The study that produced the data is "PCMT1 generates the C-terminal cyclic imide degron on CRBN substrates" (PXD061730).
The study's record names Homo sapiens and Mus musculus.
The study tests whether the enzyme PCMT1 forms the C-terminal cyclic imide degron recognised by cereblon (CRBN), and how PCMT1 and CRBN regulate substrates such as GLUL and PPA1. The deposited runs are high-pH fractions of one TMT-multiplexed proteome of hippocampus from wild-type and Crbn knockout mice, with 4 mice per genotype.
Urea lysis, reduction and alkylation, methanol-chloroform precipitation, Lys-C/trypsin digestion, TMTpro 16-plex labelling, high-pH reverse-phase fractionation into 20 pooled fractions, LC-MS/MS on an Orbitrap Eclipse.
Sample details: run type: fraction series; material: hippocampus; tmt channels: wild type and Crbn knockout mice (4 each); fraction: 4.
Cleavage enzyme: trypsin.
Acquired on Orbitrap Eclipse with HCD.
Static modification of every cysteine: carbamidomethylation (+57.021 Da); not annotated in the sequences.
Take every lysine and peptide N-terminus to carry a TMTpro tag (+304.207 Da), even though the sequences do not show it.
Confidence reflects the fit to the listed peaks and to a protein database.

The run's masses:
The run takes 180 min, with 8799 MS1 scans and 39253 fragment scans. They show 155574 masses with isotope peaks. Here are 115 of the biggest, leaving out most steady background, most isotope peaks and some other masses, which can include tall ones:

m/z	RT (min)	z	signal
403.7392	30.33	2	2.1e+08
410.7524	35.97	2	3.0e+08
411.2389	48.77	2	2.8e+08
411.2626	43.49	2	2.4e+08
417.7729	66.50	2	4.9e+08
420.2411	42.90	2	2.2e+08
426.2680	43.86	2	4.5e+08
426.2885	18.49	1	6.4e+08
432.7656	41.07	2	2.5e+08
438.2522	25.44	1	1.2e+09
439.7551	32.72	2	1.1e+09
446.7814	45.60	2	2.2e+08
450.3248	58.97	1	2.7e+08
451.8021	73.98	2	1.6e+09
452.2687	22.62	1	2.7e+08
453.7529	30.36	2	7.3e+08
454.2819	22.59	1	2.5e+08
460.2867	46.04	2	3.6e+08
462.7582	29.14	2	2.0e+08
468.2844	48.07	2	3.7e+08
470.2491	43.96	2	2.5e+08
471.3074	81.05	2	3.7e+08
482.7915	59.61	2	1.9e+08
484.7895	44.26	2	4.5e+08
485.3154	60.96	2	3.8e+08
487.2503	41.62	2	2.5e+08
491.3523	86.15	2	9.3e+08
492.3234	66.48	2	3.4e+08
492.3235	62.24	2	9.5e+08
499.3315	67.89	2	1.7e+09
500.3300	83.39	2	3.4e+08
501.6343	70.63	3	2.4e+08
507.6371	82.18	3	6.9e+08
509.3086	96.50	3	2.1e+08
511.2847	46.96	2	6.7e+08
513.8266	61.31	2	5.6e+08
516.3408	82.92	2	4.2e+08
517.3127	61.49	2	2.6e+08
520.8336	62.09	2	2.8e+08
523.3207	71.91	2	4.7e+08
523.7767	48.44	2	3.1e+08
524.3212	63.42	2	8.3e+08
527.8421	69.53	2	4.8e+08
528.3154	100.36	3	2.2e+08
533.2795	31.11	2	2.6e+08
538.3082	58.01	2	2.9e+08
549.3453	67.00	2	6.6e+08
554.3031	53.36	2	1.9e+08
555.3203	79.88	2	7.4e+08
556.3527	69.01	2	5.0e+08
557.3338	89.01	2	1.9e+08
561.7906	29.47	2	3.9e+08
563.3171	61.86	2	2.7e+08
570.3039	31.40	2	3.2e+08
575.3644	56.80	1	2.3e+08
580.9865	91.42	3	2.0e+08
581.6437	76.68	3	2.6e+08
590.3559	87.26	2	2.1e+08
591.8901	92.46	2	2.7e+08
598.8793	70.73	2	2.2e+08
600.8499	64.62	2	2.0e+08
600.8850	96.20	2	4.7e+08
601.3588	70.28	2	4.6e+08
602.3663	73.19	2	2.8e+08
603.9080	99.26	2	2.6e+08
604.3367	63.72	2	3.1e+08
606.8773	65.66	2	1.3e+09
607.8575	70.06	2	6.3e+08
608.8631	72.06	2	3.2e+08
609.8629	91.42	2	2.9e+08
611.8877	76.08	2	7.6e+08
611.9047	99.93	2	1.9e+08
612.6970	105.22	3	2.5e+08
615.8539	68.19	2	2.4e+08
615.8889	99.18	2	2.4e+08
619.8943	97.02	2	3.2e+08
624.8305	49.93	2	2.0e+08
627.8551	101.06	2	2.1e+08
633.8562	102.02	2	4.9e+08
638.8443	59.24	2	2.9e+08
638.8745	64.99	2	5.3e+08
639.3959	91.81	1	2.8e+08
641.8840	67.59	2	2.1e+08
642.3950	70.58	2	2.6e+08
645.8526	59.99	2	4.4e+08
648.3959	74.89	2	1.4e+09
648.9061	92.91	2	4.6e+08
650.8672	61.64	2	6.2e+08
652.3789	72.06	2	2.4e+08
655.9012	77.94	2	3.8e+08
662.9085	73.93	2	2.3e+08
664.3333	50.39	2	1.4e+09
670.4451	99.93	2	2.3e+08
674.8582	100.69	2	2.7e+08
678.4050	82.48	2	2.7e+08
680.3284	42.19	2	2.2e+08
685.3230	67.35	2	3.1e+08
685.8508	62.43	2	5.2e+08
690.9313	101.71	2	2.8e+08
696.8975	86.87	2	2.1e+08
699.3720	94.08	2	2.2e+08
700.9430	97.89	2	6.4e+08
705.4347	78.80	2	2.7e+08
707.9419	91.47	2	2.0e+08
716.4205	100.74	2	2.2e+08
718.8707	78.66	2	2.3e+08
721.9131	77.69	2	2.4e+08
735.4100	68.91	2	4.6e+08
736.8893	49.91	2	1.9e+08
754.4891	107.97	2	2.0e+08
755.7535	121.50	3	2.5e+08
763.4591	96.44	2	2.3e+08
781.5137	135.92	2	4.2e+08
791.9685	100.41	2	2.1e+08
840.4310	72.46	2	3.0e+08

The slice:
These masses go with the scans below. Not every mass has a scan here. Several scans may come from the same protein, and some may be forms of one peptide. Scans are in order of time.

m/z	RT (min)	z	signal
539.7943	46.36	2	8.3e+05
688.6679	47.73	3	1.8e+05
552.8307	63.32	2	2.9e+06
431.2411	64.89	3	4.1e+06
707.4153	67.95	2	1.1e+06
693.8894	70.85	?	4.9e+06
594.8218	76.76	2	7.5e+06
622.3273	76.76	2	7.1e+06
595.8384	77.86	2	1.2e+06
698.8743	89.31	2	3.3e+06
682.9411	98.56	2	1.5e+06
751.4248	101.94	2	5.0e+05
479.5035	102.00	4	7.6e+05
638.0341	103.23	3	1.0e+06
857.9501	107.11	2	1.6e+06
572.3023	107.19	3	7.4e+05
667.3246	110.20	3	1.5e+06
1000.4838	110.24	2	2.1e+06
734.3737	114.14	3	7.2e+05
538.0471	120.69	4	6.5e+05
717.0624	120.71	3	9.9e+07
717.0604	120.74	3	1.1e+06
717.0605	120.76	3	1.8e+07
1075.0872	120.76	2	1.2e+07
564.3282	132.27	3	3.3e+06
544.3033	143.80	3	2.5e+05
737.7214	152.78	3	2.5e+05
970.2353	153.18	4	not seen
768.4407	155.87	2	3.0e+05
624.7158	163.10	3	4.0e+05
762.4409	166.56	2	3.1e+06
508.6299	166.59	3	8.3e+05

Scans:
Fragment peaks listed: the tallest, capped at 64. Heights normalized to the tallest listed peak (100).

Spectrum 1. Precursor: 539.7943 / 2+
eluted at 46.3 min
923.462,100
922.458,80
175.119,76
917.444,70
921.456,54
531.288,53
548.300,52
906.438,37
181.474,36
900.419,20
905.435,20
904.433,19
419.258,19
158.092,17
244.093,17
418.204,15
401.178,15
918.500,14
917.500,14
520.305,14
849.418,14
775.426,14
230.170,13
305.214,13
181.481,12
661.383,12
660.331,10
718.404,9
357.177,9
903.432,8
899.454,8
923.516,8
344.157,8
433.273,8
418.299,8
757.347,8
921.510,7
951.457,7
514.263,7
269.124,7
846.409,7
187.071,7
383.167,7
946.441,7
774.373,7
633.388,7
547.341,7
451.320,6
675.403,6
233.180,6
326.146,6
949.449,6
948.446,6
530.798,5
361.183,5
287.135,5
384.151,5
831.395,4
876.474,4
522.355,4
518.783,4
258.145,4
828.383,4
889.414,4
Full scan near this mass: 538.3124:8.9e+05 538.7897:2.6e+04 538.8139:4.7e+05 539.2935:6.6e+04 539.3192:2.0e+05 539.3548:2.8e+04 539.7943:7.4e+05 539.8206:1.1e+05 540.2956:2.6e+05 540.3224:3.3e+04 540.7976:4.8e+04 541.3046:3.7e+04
Fragment matches:
175.119 y1 +R
361.183 y3 +GE
418.204 y4 +G
531.288 y5 +I
660.331 y6 +E
419.258 b1 +N
548.300 b2 +E
661.383 b3 +I
718.404 b4 +G
775.426 b5 +G
158.092 y1-NH3
287.135 y2-NH3
344.157 y3-NH3
401.178 y4-NH3
514.263 y5-NH3
520.305 a2
633.388 a3
244.093 int. GGE
357.177 int. EIGG
305.214 whole tag
Putative peptide: NEIGGER
Probability: 99%
Protein: Signal-induced proliferation-associated 1-like protein 3 (Sipa1l3, G3X9J0)

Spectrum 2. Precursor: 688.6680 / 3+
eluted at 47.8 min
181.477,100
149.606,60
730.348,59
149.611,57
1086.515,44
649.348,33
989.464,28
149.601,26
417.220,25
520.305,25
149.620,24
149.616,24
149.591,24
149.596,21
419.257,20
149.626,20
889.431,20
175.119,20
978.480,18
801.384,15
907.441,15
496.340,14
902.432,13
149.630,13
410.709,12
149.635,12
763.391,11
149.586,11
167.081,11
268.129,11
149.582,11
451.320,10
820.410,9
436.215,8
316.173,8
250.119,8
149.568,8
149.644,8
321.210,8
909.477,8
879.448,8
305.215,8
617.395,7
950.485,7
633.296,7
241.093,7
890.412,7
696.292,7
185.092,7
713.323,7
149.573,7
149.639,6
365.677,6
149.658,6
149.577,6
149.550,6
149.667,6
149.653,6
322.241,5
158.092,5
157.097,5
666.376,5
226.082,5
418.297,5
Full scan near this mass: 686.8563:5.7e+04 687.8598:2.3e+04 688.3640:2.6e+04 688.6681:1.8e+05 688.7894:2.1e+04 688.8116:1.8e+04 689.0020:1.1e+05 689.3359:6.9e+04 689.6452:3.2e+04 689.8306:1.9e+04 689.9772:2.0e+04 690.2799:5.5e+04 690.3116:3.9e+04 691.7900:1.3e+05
Fragment matches:
175.119 y1 +R
417.220 y3 +QN
633.296 y5 +TD
730.348 y6 +P
365.677 y6++
801.384 y7 +A
902.432 y8 +T
989.464 y9 +S
1086.515 y10 +P
419.257 b1 +N
520.305 b2 +T
649.348 b3 +E
763.391 b4 +N
820.410 b5 +G
907.441 b6 +S
978.480 b7 +A
158.092 y1-NH3
713.323 y6-NH3
889.431 b6-H2O
890.412 b6-NH3
879.448 a6
950.485 a7
305.215 whole tag
Putative peptide: NTENGSAPSTAPTDQNR
Probability: 99%
Protein: E3 ubiquitin-protein ligase RNF126 (Rnf126, Q91YL2)

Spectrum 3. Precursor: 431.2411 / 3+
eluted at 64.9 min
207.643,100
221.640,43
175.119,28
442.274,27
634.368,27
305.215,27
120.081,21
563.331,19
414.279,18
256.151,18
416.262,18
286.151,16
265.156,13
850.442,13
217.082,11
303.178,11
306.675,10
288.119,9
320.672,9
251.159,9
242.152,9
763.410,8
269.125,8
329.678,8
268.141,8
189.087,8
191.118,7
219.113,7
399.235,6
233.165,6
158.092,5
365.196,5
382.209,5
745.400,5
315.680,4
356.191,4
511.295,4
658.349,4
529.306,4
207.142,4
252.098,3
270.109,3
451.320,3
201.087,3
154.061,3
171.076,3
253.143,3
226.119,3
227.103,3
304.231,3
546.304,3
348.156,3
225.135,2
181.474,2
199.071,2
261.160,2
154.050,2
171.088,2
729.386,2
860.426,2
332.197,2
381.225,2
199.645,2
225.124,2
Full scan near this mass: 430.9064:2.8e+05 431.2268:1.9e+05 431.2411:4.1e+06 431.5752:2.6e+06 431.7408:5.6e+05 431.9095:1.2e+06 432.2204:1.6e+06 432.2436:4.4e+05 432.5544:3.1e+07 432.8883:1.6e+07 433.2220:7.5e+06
Fragment matches:
175.119 y1 +R
303.178 y2 +Q
416.262 y3 +L
563.331 y4 +F
634.368 y5 +A
763.410 y6 +E
382.209 y6++
850.442 y7 +S
442.274 b1 +H
221.640 b1++
529.306 b2 +S
265.156 b2++
658.349 b3 +E
329.678 b3++
729.386 b4 +A
365.196 b4++
158.092 y1-NH3
286.151 y2-NH3
399.235 y3-NH3
546.304 y4-NH3
745.400 y6-H2O
511.295 b2-H2O
256.151 b2-H2O++
320.672 b3-H2O++
356.191 b4-H2O++
414.279 a1
189.087 int. SE-CO
191.118 int. AF-CO
199.071 int. SE-H2O
201.087 int. EA
217.082 int. SE
219.113 int. AF
233.165 int. FL-CO
242.152 int. LQ
261.160 int. FL
270.109 int. SEA-H2O
288.119 int. SEA
332.197 int. AFL
348.156 int. EAF
120.081 imm(F)
305.215 whole tag
Putative peptide: HSEAFLQR
Probability: 99%
Protein: Mitochondrial import inner membrane translocase subunit Tim29 (Timm29, Q8BGX2)

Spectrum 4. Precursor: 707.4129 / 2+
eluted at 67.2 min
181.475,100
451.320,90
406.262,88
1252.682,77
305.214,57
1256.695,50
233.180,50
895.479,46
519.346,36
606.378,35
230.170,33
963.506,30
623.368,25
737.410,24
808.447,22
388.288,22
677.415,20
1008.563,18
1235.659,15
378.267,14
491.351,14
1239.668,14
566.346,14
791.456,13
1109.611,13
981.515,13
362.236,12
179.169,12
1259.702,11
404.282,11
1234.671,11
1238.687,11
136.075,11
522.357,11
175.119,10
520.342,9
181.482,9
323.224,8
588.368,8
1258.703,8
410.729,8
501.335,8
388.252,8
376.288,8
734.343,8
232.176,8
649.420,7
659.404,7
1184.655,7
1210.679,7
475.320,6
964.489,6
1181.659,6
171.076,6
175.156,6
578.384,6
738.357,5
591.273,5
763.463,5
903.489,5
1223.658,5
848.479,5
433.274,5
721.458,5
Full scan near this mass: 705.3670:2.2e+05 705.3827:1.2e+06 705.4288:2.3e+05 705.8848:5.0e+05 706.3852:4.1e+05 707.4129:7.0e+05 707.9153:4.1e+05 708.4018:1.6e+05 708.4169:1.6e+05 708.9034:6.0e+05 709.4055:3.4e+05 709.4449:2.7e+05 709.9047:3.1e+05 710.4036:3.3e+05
Fragment matches:
451.320 y1 +K
566.346 y2 +D
623.368 y3 +G
737.410 y4 +N
808.447 y5 +A
895.479 y6 +S
1008.563 y7 +I
406.262 b1 +T
519.346 b2 +I
606.378 b3 +S
677.415 b4 +A
791.456 b5 +N
848.479 b6 +G
963.506 b7 +D
501.335 b2-H2O
588.368 b3-H2O
659.404 b4-H2O
378.267 a1
491.351 a2
578.384 a3
649.420 a4
763.463 a5
305.214 whole tag
Putative peptide: TISANGDK
Probability: 99%
Protein: 60 kDa heat shock protein, mitochondrial (Hspd1, P63038)

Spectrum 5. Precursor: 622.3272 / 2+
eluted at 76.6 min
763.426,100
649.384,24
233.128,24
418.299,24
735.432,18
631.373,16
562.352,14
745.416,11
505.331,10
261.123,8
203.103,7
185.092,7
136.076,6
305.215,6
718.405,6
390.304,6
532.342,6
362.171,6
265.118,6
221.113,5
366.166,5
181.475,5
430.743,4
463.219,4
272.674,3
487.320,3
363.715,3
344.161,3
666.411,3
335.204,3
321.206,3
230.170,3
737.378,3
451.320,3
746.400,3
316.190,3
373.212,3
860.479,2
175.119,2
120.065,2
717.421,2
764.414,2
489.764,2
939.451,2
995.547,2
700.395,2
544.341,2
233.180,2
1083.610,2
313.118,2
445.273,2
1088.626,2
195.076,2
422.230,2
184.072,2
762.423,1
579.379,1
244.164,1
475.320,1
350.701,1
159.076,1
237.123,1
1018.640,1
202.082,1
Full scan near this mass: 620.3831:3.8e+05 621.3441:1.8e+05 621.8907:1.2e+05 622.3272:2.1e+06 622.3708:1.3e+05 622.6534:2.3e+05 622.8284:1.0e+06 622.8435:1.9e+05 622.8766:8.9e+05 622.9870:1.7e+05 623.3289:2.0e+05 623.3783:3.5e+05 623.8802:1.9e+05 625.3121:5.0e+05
Fragment matches:
120.065 y1 +T
221.113 y2 +T
418.299 b1 +L
505.331 b2 +S
562.352 b3 +G
649.384 b4 +S
763.426 b5 +N
860.479 b6 +P
203.103 y2-H2O
366.166 y3-H2O
463.219 y4-H2O
487.320 b2-H2O
544.341 b3-H2O
631.373 b4-H2O
745.416 b5-H2O
746.400 b5-NH3
390.304 a1
735.432 a5
184.072 int. SN-H2O
202.082 int. SN
233.128 int. PY-CO
237.123 int. YT-CO
261.123 int. PY
265.118 int. YT
344.161 int. PYT-H2O
362.171 int. PYT
136.076 imm(Y)
305.215 whole tag
Putative peptide: LSGSNPYTT
Probability: 99%
Protein: Alpha-actinin-4 (Actn4, P57780)

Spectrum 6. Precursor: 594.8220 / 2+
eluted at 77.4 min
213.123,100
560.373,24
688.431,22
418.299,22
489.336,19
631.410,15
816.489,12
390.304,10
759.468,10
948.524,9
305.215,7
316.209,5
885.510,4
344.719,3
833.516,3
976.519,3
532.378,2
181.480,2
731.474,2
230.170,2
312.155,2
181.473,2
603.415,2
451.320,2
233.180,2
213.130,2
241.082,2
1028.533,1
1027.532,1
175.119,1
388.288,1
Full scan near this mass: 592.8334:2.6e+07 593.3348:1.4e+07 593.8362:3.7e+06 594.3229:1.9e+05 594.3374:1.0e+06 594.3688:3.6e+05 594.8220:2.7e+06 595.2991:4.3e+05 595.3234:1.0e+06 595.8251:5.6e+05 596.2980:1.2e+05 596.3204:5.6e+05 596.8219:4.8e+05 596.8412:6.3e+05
Fragment matches:
213.123 y2 +PP
418.299 b1 +I
489.336 b2 +A
560.373 b3 +A
631.410 b4 +A
688.431 b5 +G
759.468 b6 +A
816.489 b7 +G
976.519 b8 +C
390.304 a1
532.378 a3
603.415 a4
731.474 a6
948.524 a8
305.215 whole tag
Putative peptide: IAAAGAGCPP
Probability: 99%
Protein: Monoglyceride lipase (Mgll, O35678)

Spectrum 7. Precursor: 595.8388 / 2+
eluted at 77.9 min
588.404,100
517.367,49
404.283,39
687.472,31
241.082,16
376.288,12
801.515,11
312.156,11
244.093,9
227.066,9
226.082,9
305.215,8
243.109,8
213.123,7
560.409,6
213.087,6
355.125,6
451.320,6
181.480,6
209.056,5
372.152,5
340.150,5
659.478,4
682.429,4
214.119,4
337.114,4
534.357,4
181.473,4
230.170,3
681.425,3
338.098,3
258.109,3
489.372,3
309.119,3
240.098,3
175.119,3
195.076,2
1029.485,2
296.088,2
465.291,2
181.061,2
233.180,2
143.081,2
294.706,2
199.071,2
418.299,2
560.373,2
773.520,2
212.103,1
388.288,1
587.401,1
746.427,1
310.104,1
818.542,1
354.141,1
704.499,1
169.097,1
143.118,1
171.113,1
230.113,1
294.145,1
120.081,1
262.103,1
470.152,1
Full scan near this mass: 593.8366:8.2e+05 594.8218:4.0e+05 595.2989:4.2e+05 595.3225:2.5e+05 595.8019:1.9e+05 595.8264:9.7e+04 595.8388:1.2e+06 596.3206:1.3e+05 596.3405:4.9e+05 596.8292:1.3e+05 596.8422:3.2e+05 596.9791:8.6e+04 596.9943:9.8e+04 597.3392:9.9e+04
Fragment matches:
262.103 y2 +EN
404.283 b1 +V
517.367 b2 +L
588.404 b3 +A
687.472 b4 +V
801.515 b5 +N
244.093 y2-H2O
372.152 y3-H2O
376.288 a1
489.372 a2
560.409 a3
659.478 a4
773.520 a5
143.118 int. AV-CO
171.113 int. AV
214.119 int. VN
230.113 int. QE-CO
240.098 int. QE-H2O
243.109 int. NQ
258.109 int. QE
305.215 whole tag
Putative peptide: VLAVNQEN
Probability: 98%
Protein: Alpha-actinin-4 (Actn4, P57780) (or a close relative)

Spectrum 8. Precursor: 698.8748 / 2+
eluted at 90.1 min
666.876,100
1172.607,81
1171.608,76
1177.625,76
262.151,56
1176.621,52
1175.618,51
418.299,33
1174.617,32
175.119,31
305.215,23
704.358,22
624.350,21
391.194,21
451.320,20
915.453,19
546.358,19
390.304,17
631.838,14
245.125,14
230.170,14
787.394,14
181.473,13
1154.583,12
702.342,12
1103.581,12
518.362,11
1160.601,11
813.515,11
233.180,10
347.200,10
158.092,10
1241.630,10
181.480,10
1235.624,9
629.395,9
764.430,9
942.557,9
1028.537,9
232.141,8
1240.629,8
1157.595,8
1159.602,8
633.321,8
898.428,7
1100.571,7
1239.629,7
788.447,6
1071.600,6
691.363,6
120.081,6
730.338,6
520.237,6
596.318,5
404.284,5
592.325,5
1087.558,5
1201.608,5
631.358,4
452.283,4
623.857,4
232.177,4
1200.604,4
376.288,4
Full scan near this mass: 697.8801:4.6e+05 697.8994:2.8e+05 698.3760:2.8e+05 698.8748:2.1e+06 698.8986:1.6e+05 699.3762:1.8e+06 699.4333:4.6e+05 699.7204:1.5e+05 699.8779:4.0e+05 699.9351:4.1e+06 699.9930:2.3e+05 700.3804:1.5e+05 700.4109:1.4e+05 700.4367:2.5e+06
Fragment matches:
175.119 y1 +R
262.151 y2 +S
391.194 y3 +E
520.237 y4 +E
633.321 y5 +L
704.358 y6 +A
418.299 b1 +L
546.358 b2 +Q
764.430 b4 +M(+15.99)A
158.092 y1-NH3
245.125 y2-NH3
787.394 y7-CH4SO
915.453 y8-CH4SO
629.395 b3-CH4SO
813.515 b5-CH4SO
942.557 b6-CH4SO
1071.600 b7-CH4SO
390.304 a1
518.362 a2
666.876 p-CH4SO++
305.215 whole tag
Putative peptide: LQM(+15.99)ALEESR
Probability: 99%
Protein: Epsin-2 (Epn2, Q8CHU3)

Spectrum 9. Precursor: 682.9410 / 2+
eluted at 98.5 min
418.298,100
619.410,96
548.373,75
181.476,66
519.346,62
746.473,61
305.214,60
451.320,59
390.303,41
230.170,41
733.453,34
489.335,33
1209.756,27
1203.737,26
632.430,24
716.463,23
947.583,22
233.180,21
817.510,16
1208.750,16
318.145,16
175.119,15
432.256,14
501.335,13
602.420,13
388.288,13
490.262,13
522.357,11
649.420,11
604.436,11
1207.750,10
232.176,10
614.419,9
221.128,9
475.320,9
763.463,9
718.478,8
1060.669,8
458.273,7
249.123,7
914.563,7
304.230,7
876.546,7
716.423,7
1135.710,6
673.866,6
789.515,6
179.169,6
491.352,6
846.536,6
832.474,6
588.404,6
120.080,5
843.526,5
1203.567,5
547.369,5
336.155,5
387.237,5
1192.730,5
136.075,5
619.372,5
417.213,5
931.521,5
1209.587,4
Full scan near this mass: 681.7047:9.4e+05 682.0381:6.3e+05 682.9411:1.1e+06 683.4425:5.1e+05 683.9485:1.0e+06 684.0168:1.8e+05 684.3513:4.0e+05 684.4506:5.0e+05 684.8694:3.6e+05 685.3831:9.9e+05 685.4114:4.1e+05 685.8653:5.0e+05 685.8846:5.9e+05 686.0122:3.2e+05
Fragment matches:
451.320 y1 +K
548.373 y2 +P
649.420 y3 +T
763.463 y4 +N
876.546 y5 +L
947.583 y6 +A
418.298 b1 +L
489.335 b2 +A
602.420 b3 +L
716.463 b4 +N
817.510 b5 +T
914.563 b6 +P
390.303 a1
789.515 a5
305.214 whole tag
Putative peptide: LALNTPK
Probability: 99%
Protein: Signal-induced proliferation-associated 1-like protein 3 (Sipa1l3, G3X9J0)

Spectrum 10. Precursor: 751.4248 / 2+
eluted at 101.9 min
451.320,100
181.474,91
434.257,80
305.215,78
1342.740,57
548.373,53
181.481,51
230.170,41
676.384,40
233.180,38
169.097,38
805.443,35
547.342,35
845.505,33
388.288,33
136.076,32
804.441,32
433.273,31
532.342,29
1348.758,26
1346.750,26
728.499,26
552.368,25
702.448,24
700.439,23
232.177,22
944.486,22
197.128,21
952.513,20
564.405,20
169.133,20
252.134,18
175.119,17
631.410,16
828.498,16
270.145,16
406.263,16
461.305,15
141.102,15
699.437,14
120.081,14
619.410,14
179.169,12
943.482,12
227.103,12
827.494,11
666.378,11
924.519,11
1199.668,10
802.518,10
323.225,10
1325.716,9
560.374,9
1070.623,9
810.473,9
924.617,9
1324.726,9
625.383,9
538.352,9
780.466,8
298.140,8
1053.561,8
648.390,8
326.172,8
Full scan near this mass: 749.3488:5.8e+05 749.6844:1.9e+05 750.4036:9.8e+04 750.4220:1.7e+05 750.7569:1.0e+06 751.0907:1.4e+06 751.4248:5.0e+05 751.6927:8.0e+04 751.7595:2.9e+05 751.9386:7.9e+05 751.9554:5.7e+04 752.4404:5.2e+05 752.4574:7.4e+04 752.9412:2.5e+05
Fragment matches: -
Putative peptide: no reliable match

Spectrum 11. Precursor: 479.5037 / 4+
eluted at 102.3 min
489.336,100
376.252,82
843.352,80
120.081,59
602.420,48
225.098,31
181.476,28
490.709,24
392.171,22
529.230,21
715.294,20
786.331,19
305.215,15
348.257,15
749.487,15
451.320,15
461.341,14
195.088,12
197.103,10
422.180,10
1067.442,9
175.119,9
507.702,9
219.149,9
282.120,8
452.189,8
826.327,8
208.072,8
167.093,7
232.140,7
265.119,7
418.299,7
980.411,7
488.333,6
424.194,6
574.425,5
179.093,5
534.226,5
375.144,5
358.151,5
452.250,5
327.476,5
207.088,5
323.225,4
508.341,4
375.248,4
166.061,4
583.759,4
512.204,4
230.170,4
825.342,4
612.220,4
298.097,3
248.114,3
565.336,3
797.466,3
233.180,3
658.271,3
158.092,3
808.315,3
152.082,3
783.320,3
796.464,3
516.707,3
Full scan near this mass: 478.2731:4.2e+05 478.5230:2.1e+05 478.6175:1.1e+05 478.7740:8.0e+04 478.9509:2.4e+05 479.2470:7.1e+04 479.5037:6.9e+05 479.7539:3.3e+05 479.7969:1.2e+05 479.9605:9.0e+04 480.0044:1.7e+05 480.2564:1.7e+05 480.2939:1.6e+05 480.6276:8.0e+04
Fragment matches:
175.119 y1 +R
232.140 y2 +G
392.171 y3 +C
529.230 y4 +H
265.119 y4++
658.271 y5 +E
715.294 y6 +G
358.151 y6++
786.331 y7 +A
843.352 y8 +G
422.180 y8++
980.411 y9 +H
490.709 y9++
327.476 y9+++
1067.442 y10 +S
534.226 y10++
583.759 y11++ +V
376.252 b1 +A
489.336 b2 +L
602.420 b3 +I
749.487 b4 +F
565.336 b8++
158.092 y1-NH3
375.144 y3-NH3
512.204 y4-NH3
825.342 y8-H2O
826.327 y8-NH3
348.257 a1
461.341 a2
574.425 a3
167.093 int. HG-CO
195.088 int. HG
197.103 int. SH-CO
207.088 int. SH-H2O
225.098 int. SH
282.120 int. SHG
298.097 int. HC
120.081 imm(F)
305.215 whole tag
Putative peptide: ALIFVSHGAGEHCGR
Probability: 99%
Protein: Monoglyceride lipase (Mgll, O35678)

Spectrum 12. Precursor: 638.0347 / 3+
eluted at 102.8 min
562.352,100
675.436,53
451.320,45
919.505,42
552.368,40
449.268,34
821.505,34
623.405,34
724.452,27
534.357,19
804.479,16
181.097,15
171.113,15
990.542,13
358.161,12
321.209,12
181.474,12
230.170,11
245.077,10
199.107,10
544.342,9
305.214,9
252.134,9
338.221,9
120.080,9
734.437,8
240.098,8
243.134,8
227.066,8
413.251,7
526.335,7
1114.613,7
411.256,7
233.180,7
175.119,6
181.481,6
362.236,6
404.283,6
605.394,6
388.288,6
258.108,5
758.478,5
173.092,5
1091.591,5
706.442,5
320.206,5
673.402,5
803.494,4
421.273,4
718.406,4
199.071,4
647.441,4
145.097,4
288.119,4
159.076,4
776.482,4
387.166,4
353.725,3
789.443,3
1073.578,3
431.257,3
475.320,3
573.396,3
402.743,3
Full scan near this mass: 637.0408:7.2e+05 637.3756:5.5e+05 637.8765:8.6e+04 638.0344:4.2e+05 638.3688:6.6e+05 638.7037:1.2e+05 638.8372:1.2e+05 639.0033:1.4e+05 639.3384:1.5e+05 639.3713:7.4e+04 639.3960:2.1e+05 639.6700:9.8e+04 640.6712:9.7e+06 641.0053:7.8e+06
Fragment matches:
451.320 y1 +K
552.368 y2 +T
623.405 y3 +A
724.452 y4 +T
821.505 y5 +P
411.256 y5++
362.236 b1 +G
449.268 b2 +S
562.352 b3 +I
675.436 b4 +L
804.479 b5 +E
919.505 b6 +D
990.542 b7 +A
1091.591 b8 +T
605.394 y3-H2O
706.442 y4-H2O
353.725 y4-H2O++
803.494 y5-H2O
402.743 y5-NH3++
431.257 b2-H2O
544.342 b3-H2O
1073.578 b8-H2O
421.273 a2
534.357 a3
647.441 a4
776.482 a5
145.097 int. AT-CO
171.113 int. TP-CO
173.092 int. AT
181.097 int. TP-H2O
199.107 int. TP
227.066 int. ED-H2O
243.134 int. LE
245.077 int. ED
288.119 int. DAT
358.161 int. LED
305.214 whole tag
Putative peptide: GSILEDATPTATK
Probability: 99%
Protein: Signal-induced proliferation-associated 1-like protein 3 (Sipa1l3, G3X9J0)

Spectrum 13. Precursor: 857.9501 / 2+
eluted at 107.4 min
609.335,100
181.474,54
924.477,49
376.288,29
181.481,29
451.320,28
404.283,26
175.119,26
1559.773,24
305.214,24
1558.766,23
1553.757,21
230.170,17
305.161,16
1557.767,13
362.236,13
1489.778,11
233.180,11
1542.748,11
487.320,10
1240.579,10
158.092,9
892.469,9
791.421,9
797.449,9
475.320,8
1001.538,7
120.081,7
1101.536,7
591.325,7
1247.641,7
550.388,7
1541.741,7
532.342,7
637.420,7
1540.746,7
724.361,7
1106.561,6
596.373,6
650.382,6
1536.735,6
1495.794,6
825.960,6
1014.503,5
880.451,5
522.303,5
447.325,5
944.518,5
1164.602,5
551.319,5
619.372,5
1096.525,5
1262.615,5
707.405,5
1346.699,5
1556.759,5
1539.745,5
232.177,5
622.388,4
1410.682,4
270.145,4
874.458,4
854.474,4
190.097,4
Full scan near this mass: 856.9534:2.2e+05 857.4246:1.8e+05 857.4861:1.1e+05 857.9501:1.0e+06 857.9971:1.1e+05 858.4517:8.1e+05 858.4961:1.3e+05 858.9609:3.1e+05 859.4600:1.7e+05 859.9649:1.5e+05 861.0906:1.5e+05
Fragment matches:
175.119 y1 +R
522.303 y4 +SIF
609.335 y5 +S
724.361 y6 +D
924.477 y8 +TV
1096.525 y10 +GD
1240.579 y12 +GS
362.236 b1 +G
475.320 b2 +L
532.342 b3 +G
619.372 b4 +S
791.421 b6 +GD
892.469 b7 +T
1106.561 b9 +VD
158.092 y1-NH3
305.161 y2-NH3
591.325 y5-H2O
874.458 b7-H2O
1262.615 b11-H2O
447.325 a2
120.081 imm(F)
305.214 whole tag
Putative peptide: GLGSGDTVDSSIFR
Probability: 99%
Protein: Signal-induced proliferation-associated 1-like protein 3 (Sipa1l3, G3X9J0)

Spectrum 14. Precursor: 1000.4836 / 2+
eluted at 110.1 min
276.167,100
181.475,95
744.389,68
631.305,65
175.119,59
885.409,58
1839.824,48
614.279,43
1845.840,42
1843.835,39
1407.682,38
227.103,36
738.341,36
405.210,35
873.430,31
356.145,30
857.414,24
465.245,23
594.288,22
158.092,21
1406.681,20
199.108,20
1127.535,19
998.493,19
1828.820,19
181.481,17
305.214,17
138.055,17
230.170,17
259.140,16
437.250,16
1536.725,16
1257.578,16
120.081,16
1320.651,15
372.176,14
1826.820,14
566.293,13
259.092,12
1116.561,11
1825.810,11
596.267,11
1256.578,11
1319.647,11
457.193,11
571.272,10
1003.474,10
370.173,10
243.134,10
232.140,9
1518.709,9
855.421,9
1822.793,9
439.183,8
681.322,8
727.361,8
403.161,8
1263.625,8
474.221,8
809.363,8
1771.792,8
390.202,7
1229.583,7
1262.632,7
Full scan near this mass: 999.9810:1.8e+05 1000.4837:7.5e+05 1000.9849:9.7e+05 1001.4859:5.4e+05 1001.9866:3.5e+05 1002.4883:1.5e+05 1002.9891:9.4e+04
Fragment matches:
175.119 y1 +R
276.167 y2 +T
405.210 y3 +E
631.305 y5 +PE
744.389 y6 +L
873.430 y7 +E
1262.632 y10 +FIE
1319.647 y11 +G
1406.681 y12 +S
465.245 b1 +C
594.288 b2 +E
681.322 b3 +S
738.341 b4 +G
885.409 b5 +F
998.493 b6 +I
1127.535 b7 +E
1256.578 b8 +E
158.092 y1-NH3
259.140 y2-NH3
614.279 y5-NH3
727.361 y6-NH3
855.421 y7-H2O
437.250 a1
566.293 a2
857.414 a5
199.108 int. PE-CO
227.103 int. PE
243.134 int. IE
259.092 int. EE
356.145 int. PEE
372.176 int. IEE
390.202 int. FIE
457.193 int. PEET
120.081 imm(F)
305.214 whole tag
1257.578 b8 iso1
1263.625 y10 iso1
1320.651 y11 iso1
Putative peptide: CESGFIEELPEETR
Probability: 99%
Protein: E3 ubiquitin-protein ligase RNF126 (Rnf126, Q91YL2)

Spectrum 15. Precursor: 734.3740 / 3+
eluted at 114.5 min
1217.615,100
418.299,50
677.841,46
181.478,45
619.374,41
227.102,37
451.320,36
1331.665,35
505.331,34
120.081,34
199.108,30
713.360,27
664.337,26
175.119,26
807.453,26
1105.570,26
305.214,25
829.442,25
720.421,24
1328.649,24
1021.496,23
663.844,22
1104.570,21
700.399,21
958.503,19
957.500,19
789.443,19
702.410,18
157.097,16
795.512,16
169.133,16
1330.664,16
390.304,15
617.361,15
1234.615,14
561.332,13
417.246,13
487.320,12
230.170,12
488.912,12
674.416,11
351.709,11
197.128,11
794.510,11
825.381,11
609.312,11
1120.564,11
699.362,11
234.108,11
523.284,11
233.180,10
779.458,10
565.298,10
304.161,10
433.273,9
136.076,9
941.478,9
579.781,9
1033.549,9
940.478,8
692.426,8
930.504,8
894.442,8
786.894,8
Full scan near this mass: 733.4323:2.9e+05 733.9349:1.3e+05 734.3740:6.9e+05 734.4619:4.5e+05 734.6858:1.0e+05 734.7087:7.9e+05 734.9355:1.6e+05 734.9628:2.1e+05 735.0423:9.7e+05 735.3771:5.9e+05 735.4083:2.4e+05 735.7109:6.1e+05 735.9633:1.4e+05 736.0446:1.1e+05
Fragment matches:
175.119 y1 +R
304.161 y2 +E
417.246 y3 +L
617.361 y5 +SL
1021.496 y8 +QEM(+15.99)
418.299 b1 +L
505.331 b2 +S
619.374 b3 +N
720.421 b4 +T
807.453 b5 +S
1033.549 b7 +PE
700.399 y6-CH4SO
829.442 y7-CH4SO
957.500 y8-CH4SO
1104.570 y9-CH4SO
1330.664 y11-CH4SO
487.320 b2-H2O
702.410 b4-H2O
789.443 b5-H2O
390.304 a1
692.426 a4
779.458 a5
120.081 imm(F)
305.214 whole tag
958.503 y8-CH4SO iso1
1105.570 y9-CH4SO iso1
Putative peptide: LSNTSPEFQEM(+15.99)SLLER
Probability: 99%
Protein: Phosphatidylinositol-3-phosphatase SAC1 (Sacm1l, Q9EP69)

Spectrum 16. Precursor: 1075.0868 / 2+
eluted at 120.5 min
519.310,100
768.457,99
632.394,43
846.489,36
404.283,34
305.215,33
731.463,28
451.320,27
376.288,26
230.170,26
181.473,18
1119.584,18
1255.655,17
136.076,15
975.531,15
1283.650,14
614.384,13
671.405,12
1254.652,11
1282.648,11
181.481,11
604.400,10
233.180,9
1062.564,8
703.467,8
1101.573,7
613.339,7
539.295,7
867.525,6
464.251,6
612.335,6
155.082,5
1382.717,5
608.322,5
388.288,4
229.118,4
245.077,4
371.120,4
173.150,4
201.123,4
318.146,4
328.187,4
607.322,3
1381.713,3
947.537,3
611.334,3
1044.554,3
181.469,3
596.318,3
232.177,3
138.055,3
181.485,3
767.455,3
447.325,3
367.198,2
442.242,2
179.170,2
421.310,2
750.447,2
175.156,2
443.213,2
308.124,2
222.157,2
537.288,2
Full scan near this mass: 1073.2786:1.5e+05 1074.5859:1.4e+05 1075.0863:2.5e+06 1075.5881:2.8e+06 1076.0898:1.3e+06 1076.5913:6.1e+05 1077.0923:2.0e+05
Fragment matches:
451.320 y1 +K
614.384 y2 +Y
671.405 y3 +G
768.457 y4 +P
867.525 y5 +V
404.283 b1 +V
519.310 b2 +D
632.394 b3 +L
731.463 b4 +V
846.489 b5 +D
975.531 b6 +E
1062.564 b7 +S
1119.584 b8 +G
1282.648 b9 +Y
1381.713 b10 +V
750.447 y4-H2O
1044.554 b7-H2O
1101.573 b8-H2O
376.288 a1
604.400 a3
703.467 a4
947.537 a6
1254.652 a9
155.082 int. PG
201.123 int. DL-CO
229.118 int. DL
245.077 int. DE
308.124 int. SGY
318.146 int. PGY
328.187 int. DLV
443.213 int. DLVD
136.076 imm(Y)
305.215 whole tag
1255.655 a9 iso1
1283.650 b9 iso1
1382.717 b10 iso1
Putative peptide: VDLVDESGYVPGYK
Probability: 99%
Protein: Tubulin polymerization-promoting protein (Tppp, Q7TQD2)

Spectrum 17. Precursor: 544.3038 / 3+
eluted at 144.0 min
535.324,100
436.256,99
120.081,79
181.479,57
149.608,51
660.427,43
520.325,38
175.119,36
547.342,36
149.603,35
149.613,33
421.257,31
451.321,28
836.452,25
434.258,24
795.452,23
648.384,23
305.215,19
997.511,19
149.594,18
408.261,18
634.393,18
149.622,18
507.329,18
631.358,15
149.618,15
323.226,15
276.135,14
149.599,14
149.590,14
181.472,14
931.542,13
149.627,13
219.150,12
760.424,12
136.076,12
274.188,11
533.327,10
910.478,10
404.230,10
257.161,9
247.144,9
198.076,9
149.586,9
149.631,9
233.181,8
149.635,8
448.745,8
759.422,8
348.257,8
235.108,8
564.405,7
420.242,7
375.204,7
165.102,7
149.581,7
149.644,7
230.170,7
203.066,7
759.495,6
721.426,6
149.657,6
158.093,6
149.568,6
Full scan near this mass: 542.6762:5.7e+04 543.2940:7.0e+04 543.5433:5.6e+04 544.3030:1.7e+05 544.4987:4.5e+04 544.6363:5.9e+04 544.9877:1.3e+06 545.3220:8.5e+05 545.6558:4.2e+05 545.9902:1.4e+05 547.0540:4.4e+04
Fragment matches:
175.119 y1 +R
274.188 y2 +V
421.257 y3 +F
520.325 y4 +V
648.384 y5 +Q
795.452 y6 +F
910.478 y7 +D
997.511 y8 +S
436.256 b1 +M
535.324 b2 +V
634.393 b3 +V
721.426 b4 +S
836.452 b5 +D
158.093 y1-NH3
257.161 y2-NH3
404.230 y3-NH3
631.358 y5-NH3
408.261 a1
507.329 a2
203.066 int. SD
219.150 int. VF-CO
247.144 int. VF
276.135 int. FQ
375.204 int. FQV
120.081 imm(F)
305.215 whole tag
Putative peptide: MVVSDFQVFVR
Probability: 99%
Protein: Monoglyceride lipase (Mgll, O35678)

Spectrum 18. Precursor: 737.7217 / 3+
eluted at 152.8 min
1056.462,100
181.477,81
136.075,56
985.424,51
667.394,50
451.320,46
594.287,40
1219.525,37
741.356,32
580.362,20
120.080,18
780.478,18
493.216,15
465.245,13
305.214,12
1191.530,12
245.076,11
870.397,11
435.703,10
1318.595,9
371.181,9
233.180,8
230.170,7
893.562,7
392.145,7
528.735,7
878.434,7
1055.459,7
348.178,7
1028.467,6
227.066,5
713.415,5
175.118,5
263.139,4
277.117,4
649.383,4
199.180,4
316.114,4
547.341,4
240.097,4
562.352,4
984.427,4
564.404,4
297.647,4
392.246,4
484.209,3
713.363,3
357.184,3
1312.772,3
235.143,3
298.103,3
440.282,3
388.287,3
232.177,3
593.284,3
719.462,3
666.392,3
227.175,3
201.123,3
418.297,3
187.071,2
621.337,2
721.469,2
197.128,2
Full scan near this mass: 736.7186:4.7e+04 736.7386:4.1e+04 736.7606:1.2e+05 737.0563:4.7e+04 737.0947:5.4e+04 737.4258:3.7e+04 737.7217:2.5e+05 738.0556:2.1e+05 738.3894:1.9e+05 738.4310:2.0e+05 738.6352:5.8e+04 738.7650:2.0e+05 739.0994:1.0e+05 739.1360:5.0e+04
Fragment matches:
451.320 y1 +K
580.362 y2 +E
667.394 y3 +S
780.478 y4 +L
893.562 y5 +L
465.245 b1 +C
594.287 b2 +E
741.356 b3 +F
870.397 b4 +Q(+0.98)
985.424 b5 +D
1056.462 b6 +A
1219.525 b7 +Y
1318.595 b8 +V
562.352 y2-H2O
649.383 y3-H2O
713.363 a3
1028.467 a6
1191.530 a7
187.071 int. DA
199.180 int. LL-CO
201.123 int. LS
227.175 int. LL
235.143 int. YV-CO
245.076 int. Q(+0.98)D
263.139 int. YV
277.117 int. EF
316.114 int. Q(+0.98)DA
392.145 int. FQ(+0.98)D
120.080 imm(F)
136.075 imm(Y)
305.214 whole tag
Putative peptide: CEFQ(+0.98)DAYVLLSEK
Probability: 99%
Protein: 60 kDa heat shock protein, mitochondrial (Hspd1, P63038)

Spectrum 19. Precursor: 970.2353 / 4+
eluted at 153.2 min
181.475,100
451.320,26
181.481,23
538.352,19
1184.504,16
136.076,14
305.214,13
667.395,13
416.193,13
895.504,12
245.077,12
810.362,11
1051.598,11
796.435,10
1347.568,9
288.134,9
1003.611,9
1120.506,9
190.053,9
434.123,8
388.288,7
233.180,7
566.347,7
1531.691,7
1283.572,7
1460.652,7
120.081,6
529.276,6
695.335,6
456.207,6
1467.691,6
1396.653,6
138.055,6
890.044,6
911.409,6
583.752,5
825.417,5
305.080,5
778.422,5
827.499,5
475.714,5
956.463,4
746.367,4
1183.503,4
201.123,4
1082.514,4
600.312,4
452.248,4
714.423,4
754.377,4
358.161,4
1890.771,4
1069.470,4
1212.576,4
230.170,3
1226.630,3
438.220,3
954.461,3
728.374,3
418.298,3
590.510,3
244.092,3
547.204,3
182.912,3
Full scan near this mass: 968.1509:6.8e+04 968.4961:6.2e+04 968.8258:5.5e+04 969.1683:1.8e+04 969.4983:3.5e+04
Fragment matches:
451.320 y1 +K
538.352 y2 +S
667.395 y3 +E
796.435 y4 +E
895.504 y5 +V
1051.598 y7 +GV
452.248 b1 +M(+15.99)
695.335 b3 +NE
810.362 b4 +D
911.409 b5 +T
1069.470 b7 +GT
1184.504 b8 +D
1347.568 b9 +Y
1460.652 b10 +L
1531.691 b11 +A
778.422 y4-H2O
746.367 b4-CH4SO
1120.506 b8-CH4SO
1283.572 b9-CH4SO
1396.653 b10-CH4SO
1467.691 b11-CH4SO
244.092 int. ADG
358.161 int. VEE
136.076 imm(Y)
305.214 whole tag
Putative peptide: M(+15.99)NEDTGTDYLAPWQLAQ(+0.98)VADGGGIGVVEESK with an M+2 precursor
Probability: 40%
Also possible: M(+15.99)NEDTGTDYLAPWQ(+0.98)LAQVADGGGIGVVEESK with an M+2 precursor - 40%; none of these - 20%
Protein: Prostaglandin reductase 2 (Ptgr2, Q8VDQ1)

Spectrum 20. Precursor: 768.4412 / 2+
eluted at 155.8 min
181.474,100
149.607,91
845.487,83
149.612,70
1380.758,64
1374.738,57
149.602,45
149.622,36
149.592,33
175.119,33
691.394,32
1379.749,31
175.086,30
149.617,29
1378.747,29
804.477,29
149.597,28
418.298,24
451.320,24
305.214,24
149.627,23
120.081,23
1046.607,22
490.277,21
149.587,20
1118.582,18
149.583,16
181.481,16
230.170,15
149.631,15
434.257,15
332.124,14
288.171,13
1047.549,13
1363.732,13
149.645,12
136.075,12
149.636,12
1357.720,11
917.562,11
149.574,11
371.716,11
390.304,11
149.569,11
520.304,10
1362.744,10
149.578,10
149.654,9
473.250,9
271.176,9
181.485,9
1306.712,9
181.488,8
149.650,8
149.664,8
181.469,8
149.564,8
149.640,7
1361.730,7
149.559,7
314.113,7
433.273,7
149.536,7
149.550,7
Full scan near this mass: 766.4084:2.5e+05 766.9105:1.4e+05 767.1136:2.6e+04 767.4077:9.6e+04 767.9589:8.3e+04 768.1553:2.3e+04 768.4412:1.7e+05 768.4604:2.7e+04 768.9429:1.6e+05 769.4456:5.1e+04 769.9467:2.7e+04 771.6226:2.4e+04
Fragment matches:
175.119 y1 +R
490.277 y3 +W(+15.99)I
845.487 y6 +LLE
1047.549 y8 +SD
1118.582 y9 +A
418.298 b1 +L
691.394 b4 +ASD
804.477 b5 +L
917.562 b6 +L
1046.607 b7 +E
271.176 y2-NH3
473.250 y3-NH3
390.304 a1
305.214 whole tag
Putative peptide: LASDLLEW(+15.99)IR
Probability: 75%
Also possible: none of these - 25%
Protein: Alpha-actinin-4 (Actn4, P57780) (or a close relative), if the peptide is right

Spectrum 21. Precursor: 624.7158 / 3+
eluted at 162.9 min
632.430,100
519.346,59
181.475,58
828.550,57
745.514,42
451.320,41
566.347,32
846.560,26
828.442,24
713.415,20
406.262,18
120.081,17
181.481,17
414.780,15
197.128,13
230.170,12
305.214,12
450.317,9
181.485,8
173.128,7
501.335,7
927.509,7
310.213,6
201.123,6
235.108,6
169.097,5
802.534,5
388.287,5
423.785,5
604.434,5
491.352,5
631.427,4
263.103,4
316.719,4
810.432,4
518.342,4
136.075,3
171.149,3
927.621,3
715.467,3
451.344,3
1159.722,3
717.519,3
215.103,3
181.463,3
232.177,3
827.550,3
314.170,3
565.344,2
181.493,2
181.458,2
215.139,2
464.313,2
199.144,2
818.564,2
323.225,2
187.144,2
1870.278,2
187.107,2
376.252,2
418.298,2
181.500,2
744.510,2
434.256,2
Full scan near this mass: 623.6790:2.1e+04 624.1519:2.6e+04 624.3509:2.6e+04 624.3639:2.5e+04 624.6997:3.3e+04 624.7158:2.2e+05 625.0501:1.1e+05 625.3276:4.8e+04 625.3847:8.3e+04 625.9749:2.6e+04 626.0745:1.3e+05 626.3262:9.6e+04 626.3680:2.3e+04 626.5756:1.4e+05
Fragment matches:
451.320 y1 +K
566.347 y2 +D
713.415 y3 +F
828.442 y4 +D
927.509 y5 +V
406.262 b1 +T
519.346 b2 +L
632.430 b3 +L
745.514 b4 +L
846.560 b5 +T
1159.722 b8 +VVD
810.432 y4-H2O
501.335 b2-H2O
828.550 b5-H2O
927.621 b6-H2O
491.352 a2
604.434 a3
717.519 a4
818.564 a5
171.149 int. VV-CO
173.128 int. TV-CO
187.107 int. VD-CO
187.144 int. LT-CO
197.128 int. LT-H2O
199.144 int. VV
201.123 int. TV
215.103 int. VD
215.139 int. LT
235.108 int. DF-CO
263.103 int. DF
314.170 int. VVD
120.081 imm(F)
305.214 whole tag
Putative peptide: TLLLTVVDFDK
Probability: 99%
Protein: Synaptotagmin-17 (Syt17, Q920M7)

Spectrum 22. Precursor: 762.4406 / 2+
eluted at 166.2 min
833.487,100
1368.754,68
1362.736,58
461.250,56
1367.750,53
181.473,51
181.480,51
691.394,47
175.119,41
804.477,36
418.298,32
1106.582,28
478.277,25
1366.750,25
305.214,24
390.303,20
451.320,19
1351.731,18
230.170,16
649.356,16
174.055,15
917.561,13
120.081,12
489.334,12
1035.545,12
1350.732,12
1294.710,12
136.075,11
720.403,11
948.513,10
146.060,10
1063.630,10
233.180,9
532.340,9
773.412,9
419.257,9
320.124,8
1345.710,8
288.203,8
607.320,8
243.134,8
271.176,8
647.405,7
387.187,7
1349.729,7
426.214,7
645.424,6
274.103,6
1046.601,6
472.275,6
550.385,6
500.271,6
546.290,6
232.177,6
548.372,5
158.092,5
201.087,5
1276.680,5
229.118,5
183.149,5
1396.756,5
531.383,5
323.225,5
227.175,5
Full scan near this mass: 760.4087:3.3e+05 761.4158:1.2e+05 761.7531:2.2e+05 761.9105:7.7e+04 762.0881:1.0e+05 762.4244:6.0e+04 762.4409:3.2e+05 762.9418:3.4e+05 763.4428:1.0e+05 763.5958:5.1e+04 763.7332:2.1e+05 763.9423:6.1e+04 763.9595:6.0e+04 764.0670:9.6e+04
Fragment matches:
175.119 y1 +R
288.203 y2 +I
478.277 y3 +W(+3.99)
607.320 y4 +E
720.403 y5 +L
833.487 y6 +L
948.513 y7 +D
1035.545 y8 +S
1106.582 y9 +A
418.298 b1 +L
489.334 b2 +A
691.394 b4 +SD
804.477 b5 +L
917.561 b6 +L
1046.601 b7 +E
158.092 y1-NH3
271.176 y2-NH3
461.250 y3-NH3
390.303 a1
548.372 a3
227.175 int. LL
229.118 int. DL
243.134 int. LE
274.103 int. ASD
320.124 int. EW(+3.99)
387.187 int. ASDL
546.290 int. LLEW(+3.99)
305.214 whole tag
Putative peptide: LASDLLEW(+3.99)IR
Probability: 90%
Protein: Alpha-actinin-4 (Actn4, P57780) (or a close relative)

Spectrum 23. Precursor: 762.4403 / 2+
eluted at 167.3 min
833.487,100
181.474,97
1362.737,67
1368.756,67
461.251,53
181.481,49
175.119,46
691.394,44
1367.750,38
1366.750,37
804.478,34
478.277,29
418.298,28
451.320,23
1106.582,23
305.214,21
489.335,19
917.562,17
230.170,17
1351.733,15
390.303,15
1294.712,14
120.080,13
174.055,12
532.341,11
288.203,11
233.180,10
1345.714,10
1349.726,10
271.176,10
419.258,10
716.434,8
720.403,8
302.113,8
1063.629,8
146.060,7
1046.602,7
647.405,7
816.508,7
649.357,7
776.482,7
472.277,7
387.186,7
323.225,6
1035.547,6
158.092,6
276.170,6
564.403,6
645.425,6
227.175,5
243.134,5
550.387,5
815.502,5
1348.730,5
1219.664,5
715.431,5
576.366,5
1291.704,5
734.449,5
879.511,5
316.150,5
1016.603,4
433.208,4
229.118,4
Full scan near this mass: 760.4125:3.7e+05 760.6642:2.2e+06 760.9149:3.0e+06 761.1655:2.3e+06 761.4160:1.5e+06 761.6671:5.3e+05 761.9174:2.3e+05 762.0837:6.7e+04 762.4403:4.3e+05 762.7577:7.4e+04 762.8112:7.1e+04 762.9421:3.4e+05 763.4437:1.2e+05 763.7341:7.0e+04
The same precursor as scan 22. The peaks in common include scan 22's b7, y1, y2, y3, y5, y6, y8 and y9.
Fragment matches:
175.119 y1 +R
288.203 y2 +I
478.277 y3 +W(+3.99)
720.403 y5 +LE
833.487 y6 +L
1035.547 y8 +SD
1106.582 y9 +A
418.298 b1 +L
489.335 b2 +A
576.366 b3 +S
691.394 b4 +D
804.478 b5 +L
917.562 b6 +L
1046.602 b7 +E
158.092 y1-NH3
271.176 y2-NH3
461.251 y3-NH3
390.303 a1
776.482 a5
227.175 int. LL
229.118 int. DL
243.134 int. LE
316.150 int. SDL
387.186 int. ASDL
433.208 int. LEW(+3.99)
305.214 whole tag
Putative peptide: LASDLLEW(+3.99)IR
Probability: 90%
Protein: Alpha-actinin-4 (Actn4, P57780) (or a close relative)

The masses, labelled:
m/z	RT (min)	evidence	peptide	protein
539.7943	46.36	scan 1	NEIGGER	Sipa1l3
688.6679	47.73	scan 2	NTENGSAPSTAPTDQNR	Rnf126
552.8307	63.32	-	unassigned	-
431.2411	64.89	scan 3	HSEAFLQR	Timm29
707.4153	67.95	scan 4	TISANGDK	Hspd1
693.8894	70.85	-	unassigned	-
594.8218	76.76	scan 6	IAAAGAGCPP	Mgll
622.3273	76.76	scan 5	LSGSNPYTT	Actn4
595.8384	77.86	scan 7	VLAVNQEN	Actn4 (or a close relative)
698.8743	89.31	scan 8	LQM(+15.99)ALEESR	Epn2
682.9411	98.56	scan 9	LALNTPK	Sipa1l3
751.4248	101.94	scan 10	unassigned	-
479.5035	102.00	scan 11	ALIFVSHGAGEHCGR	Mgll
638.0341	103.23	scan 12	GSILEDATPTATK	Sipa1l3
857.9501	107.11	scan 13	GLGSGDTVDSSIFR	Sipa1l3
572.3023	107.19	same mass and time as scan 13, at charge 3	GLGSGDTVDSSIFR	Sipa1l3
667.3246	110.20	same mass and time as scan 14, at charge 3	CESGFIEELPEETR	Rnf126
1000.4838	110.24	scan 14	CESGFIEELPEETR	Rnf126
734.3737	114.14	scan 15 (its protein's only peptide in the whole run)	LSNTSPEFQEM(+15.99)SLLER	Sacm1l (rests on one peptide)
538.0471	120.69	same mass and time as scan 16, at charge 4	VDLVDESGYVPGYK	Tppp
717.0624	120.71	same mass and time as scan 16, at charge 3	VDLVDESGYVPGYK	Tppp
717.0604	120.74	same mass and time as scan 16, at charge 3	VDLVDESGYVPGYK	Tppp
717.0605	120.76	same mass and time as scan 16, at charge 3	VDLVDESGYVPGYK	Tppp
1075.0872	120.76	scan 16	VDLVDESGYVPGYK	Tppp
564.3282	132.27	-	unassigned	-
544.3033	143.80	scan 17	MVVSDFQVFVR	Mgll
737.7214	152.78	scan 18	CEFQ(+0.98)DAYVLLSEK	Hspd1
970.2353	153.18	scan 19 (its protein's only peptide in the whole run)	M(+15.99)NEDTGTDYLAPWQLAQ(+0.98)VADGGGIGVVEESK with an M+2 precursor (uncertain)	Ptgr2 (rests on one peptide)
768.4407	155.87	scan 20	LASDLLEW(+15.99)IR (uncertain)	Actn4 (or a close relative), if the peptide is right
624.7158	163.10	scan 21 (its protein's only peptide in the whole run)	TLLLTVVDFDK	Syt17 (rests on one peptide)
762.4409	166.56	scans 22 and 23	LASDLLEW(+3.99)IR	Actn4 (or a close relative)
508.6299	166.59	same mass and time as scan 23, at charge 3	LASDLLEW(+3.99)IR	Actn4 (or a close relative)

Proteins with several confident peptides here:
- Scans 1, 9, 12 and 13: 4 peptides of Signal-induced proliferation-associated 1-like protein 3 (Sipa1l3, G3X9J0). These scans cover residues 283-296, 425-431, 555-567 and 594-600 of its 1776 residues.
- Scans 2 and 14: 2 peptides of E3 ubiquitin-protein ligase RNF126 (Rnf126, Q91YL2). These scans cover residues 32-62 of its 313 residues.
- Scans 4 and 18: 2 peptides of 60 kDa heat shock protein, mitochondrial (Hspd1, P63038). These scans cover residues 173-180 and 237-249 of its 573 residues.
- Scans 5, 7, 22 and 23: 3 peptides of Alpha-actinin-4 (Actn4, P57780). These scans cover residues 285-292, 302-311 and 606-614 of its 912 residues. 2 of the peptides could also come from a close relative. Scan 20 may belong here too.
- Scans 6, 11 and 17: 3 peptides of Monoglyceride lipase (Mgll, O35678). These scans cover residues 43-57, 88-98 and 294-303 of its 303 residues.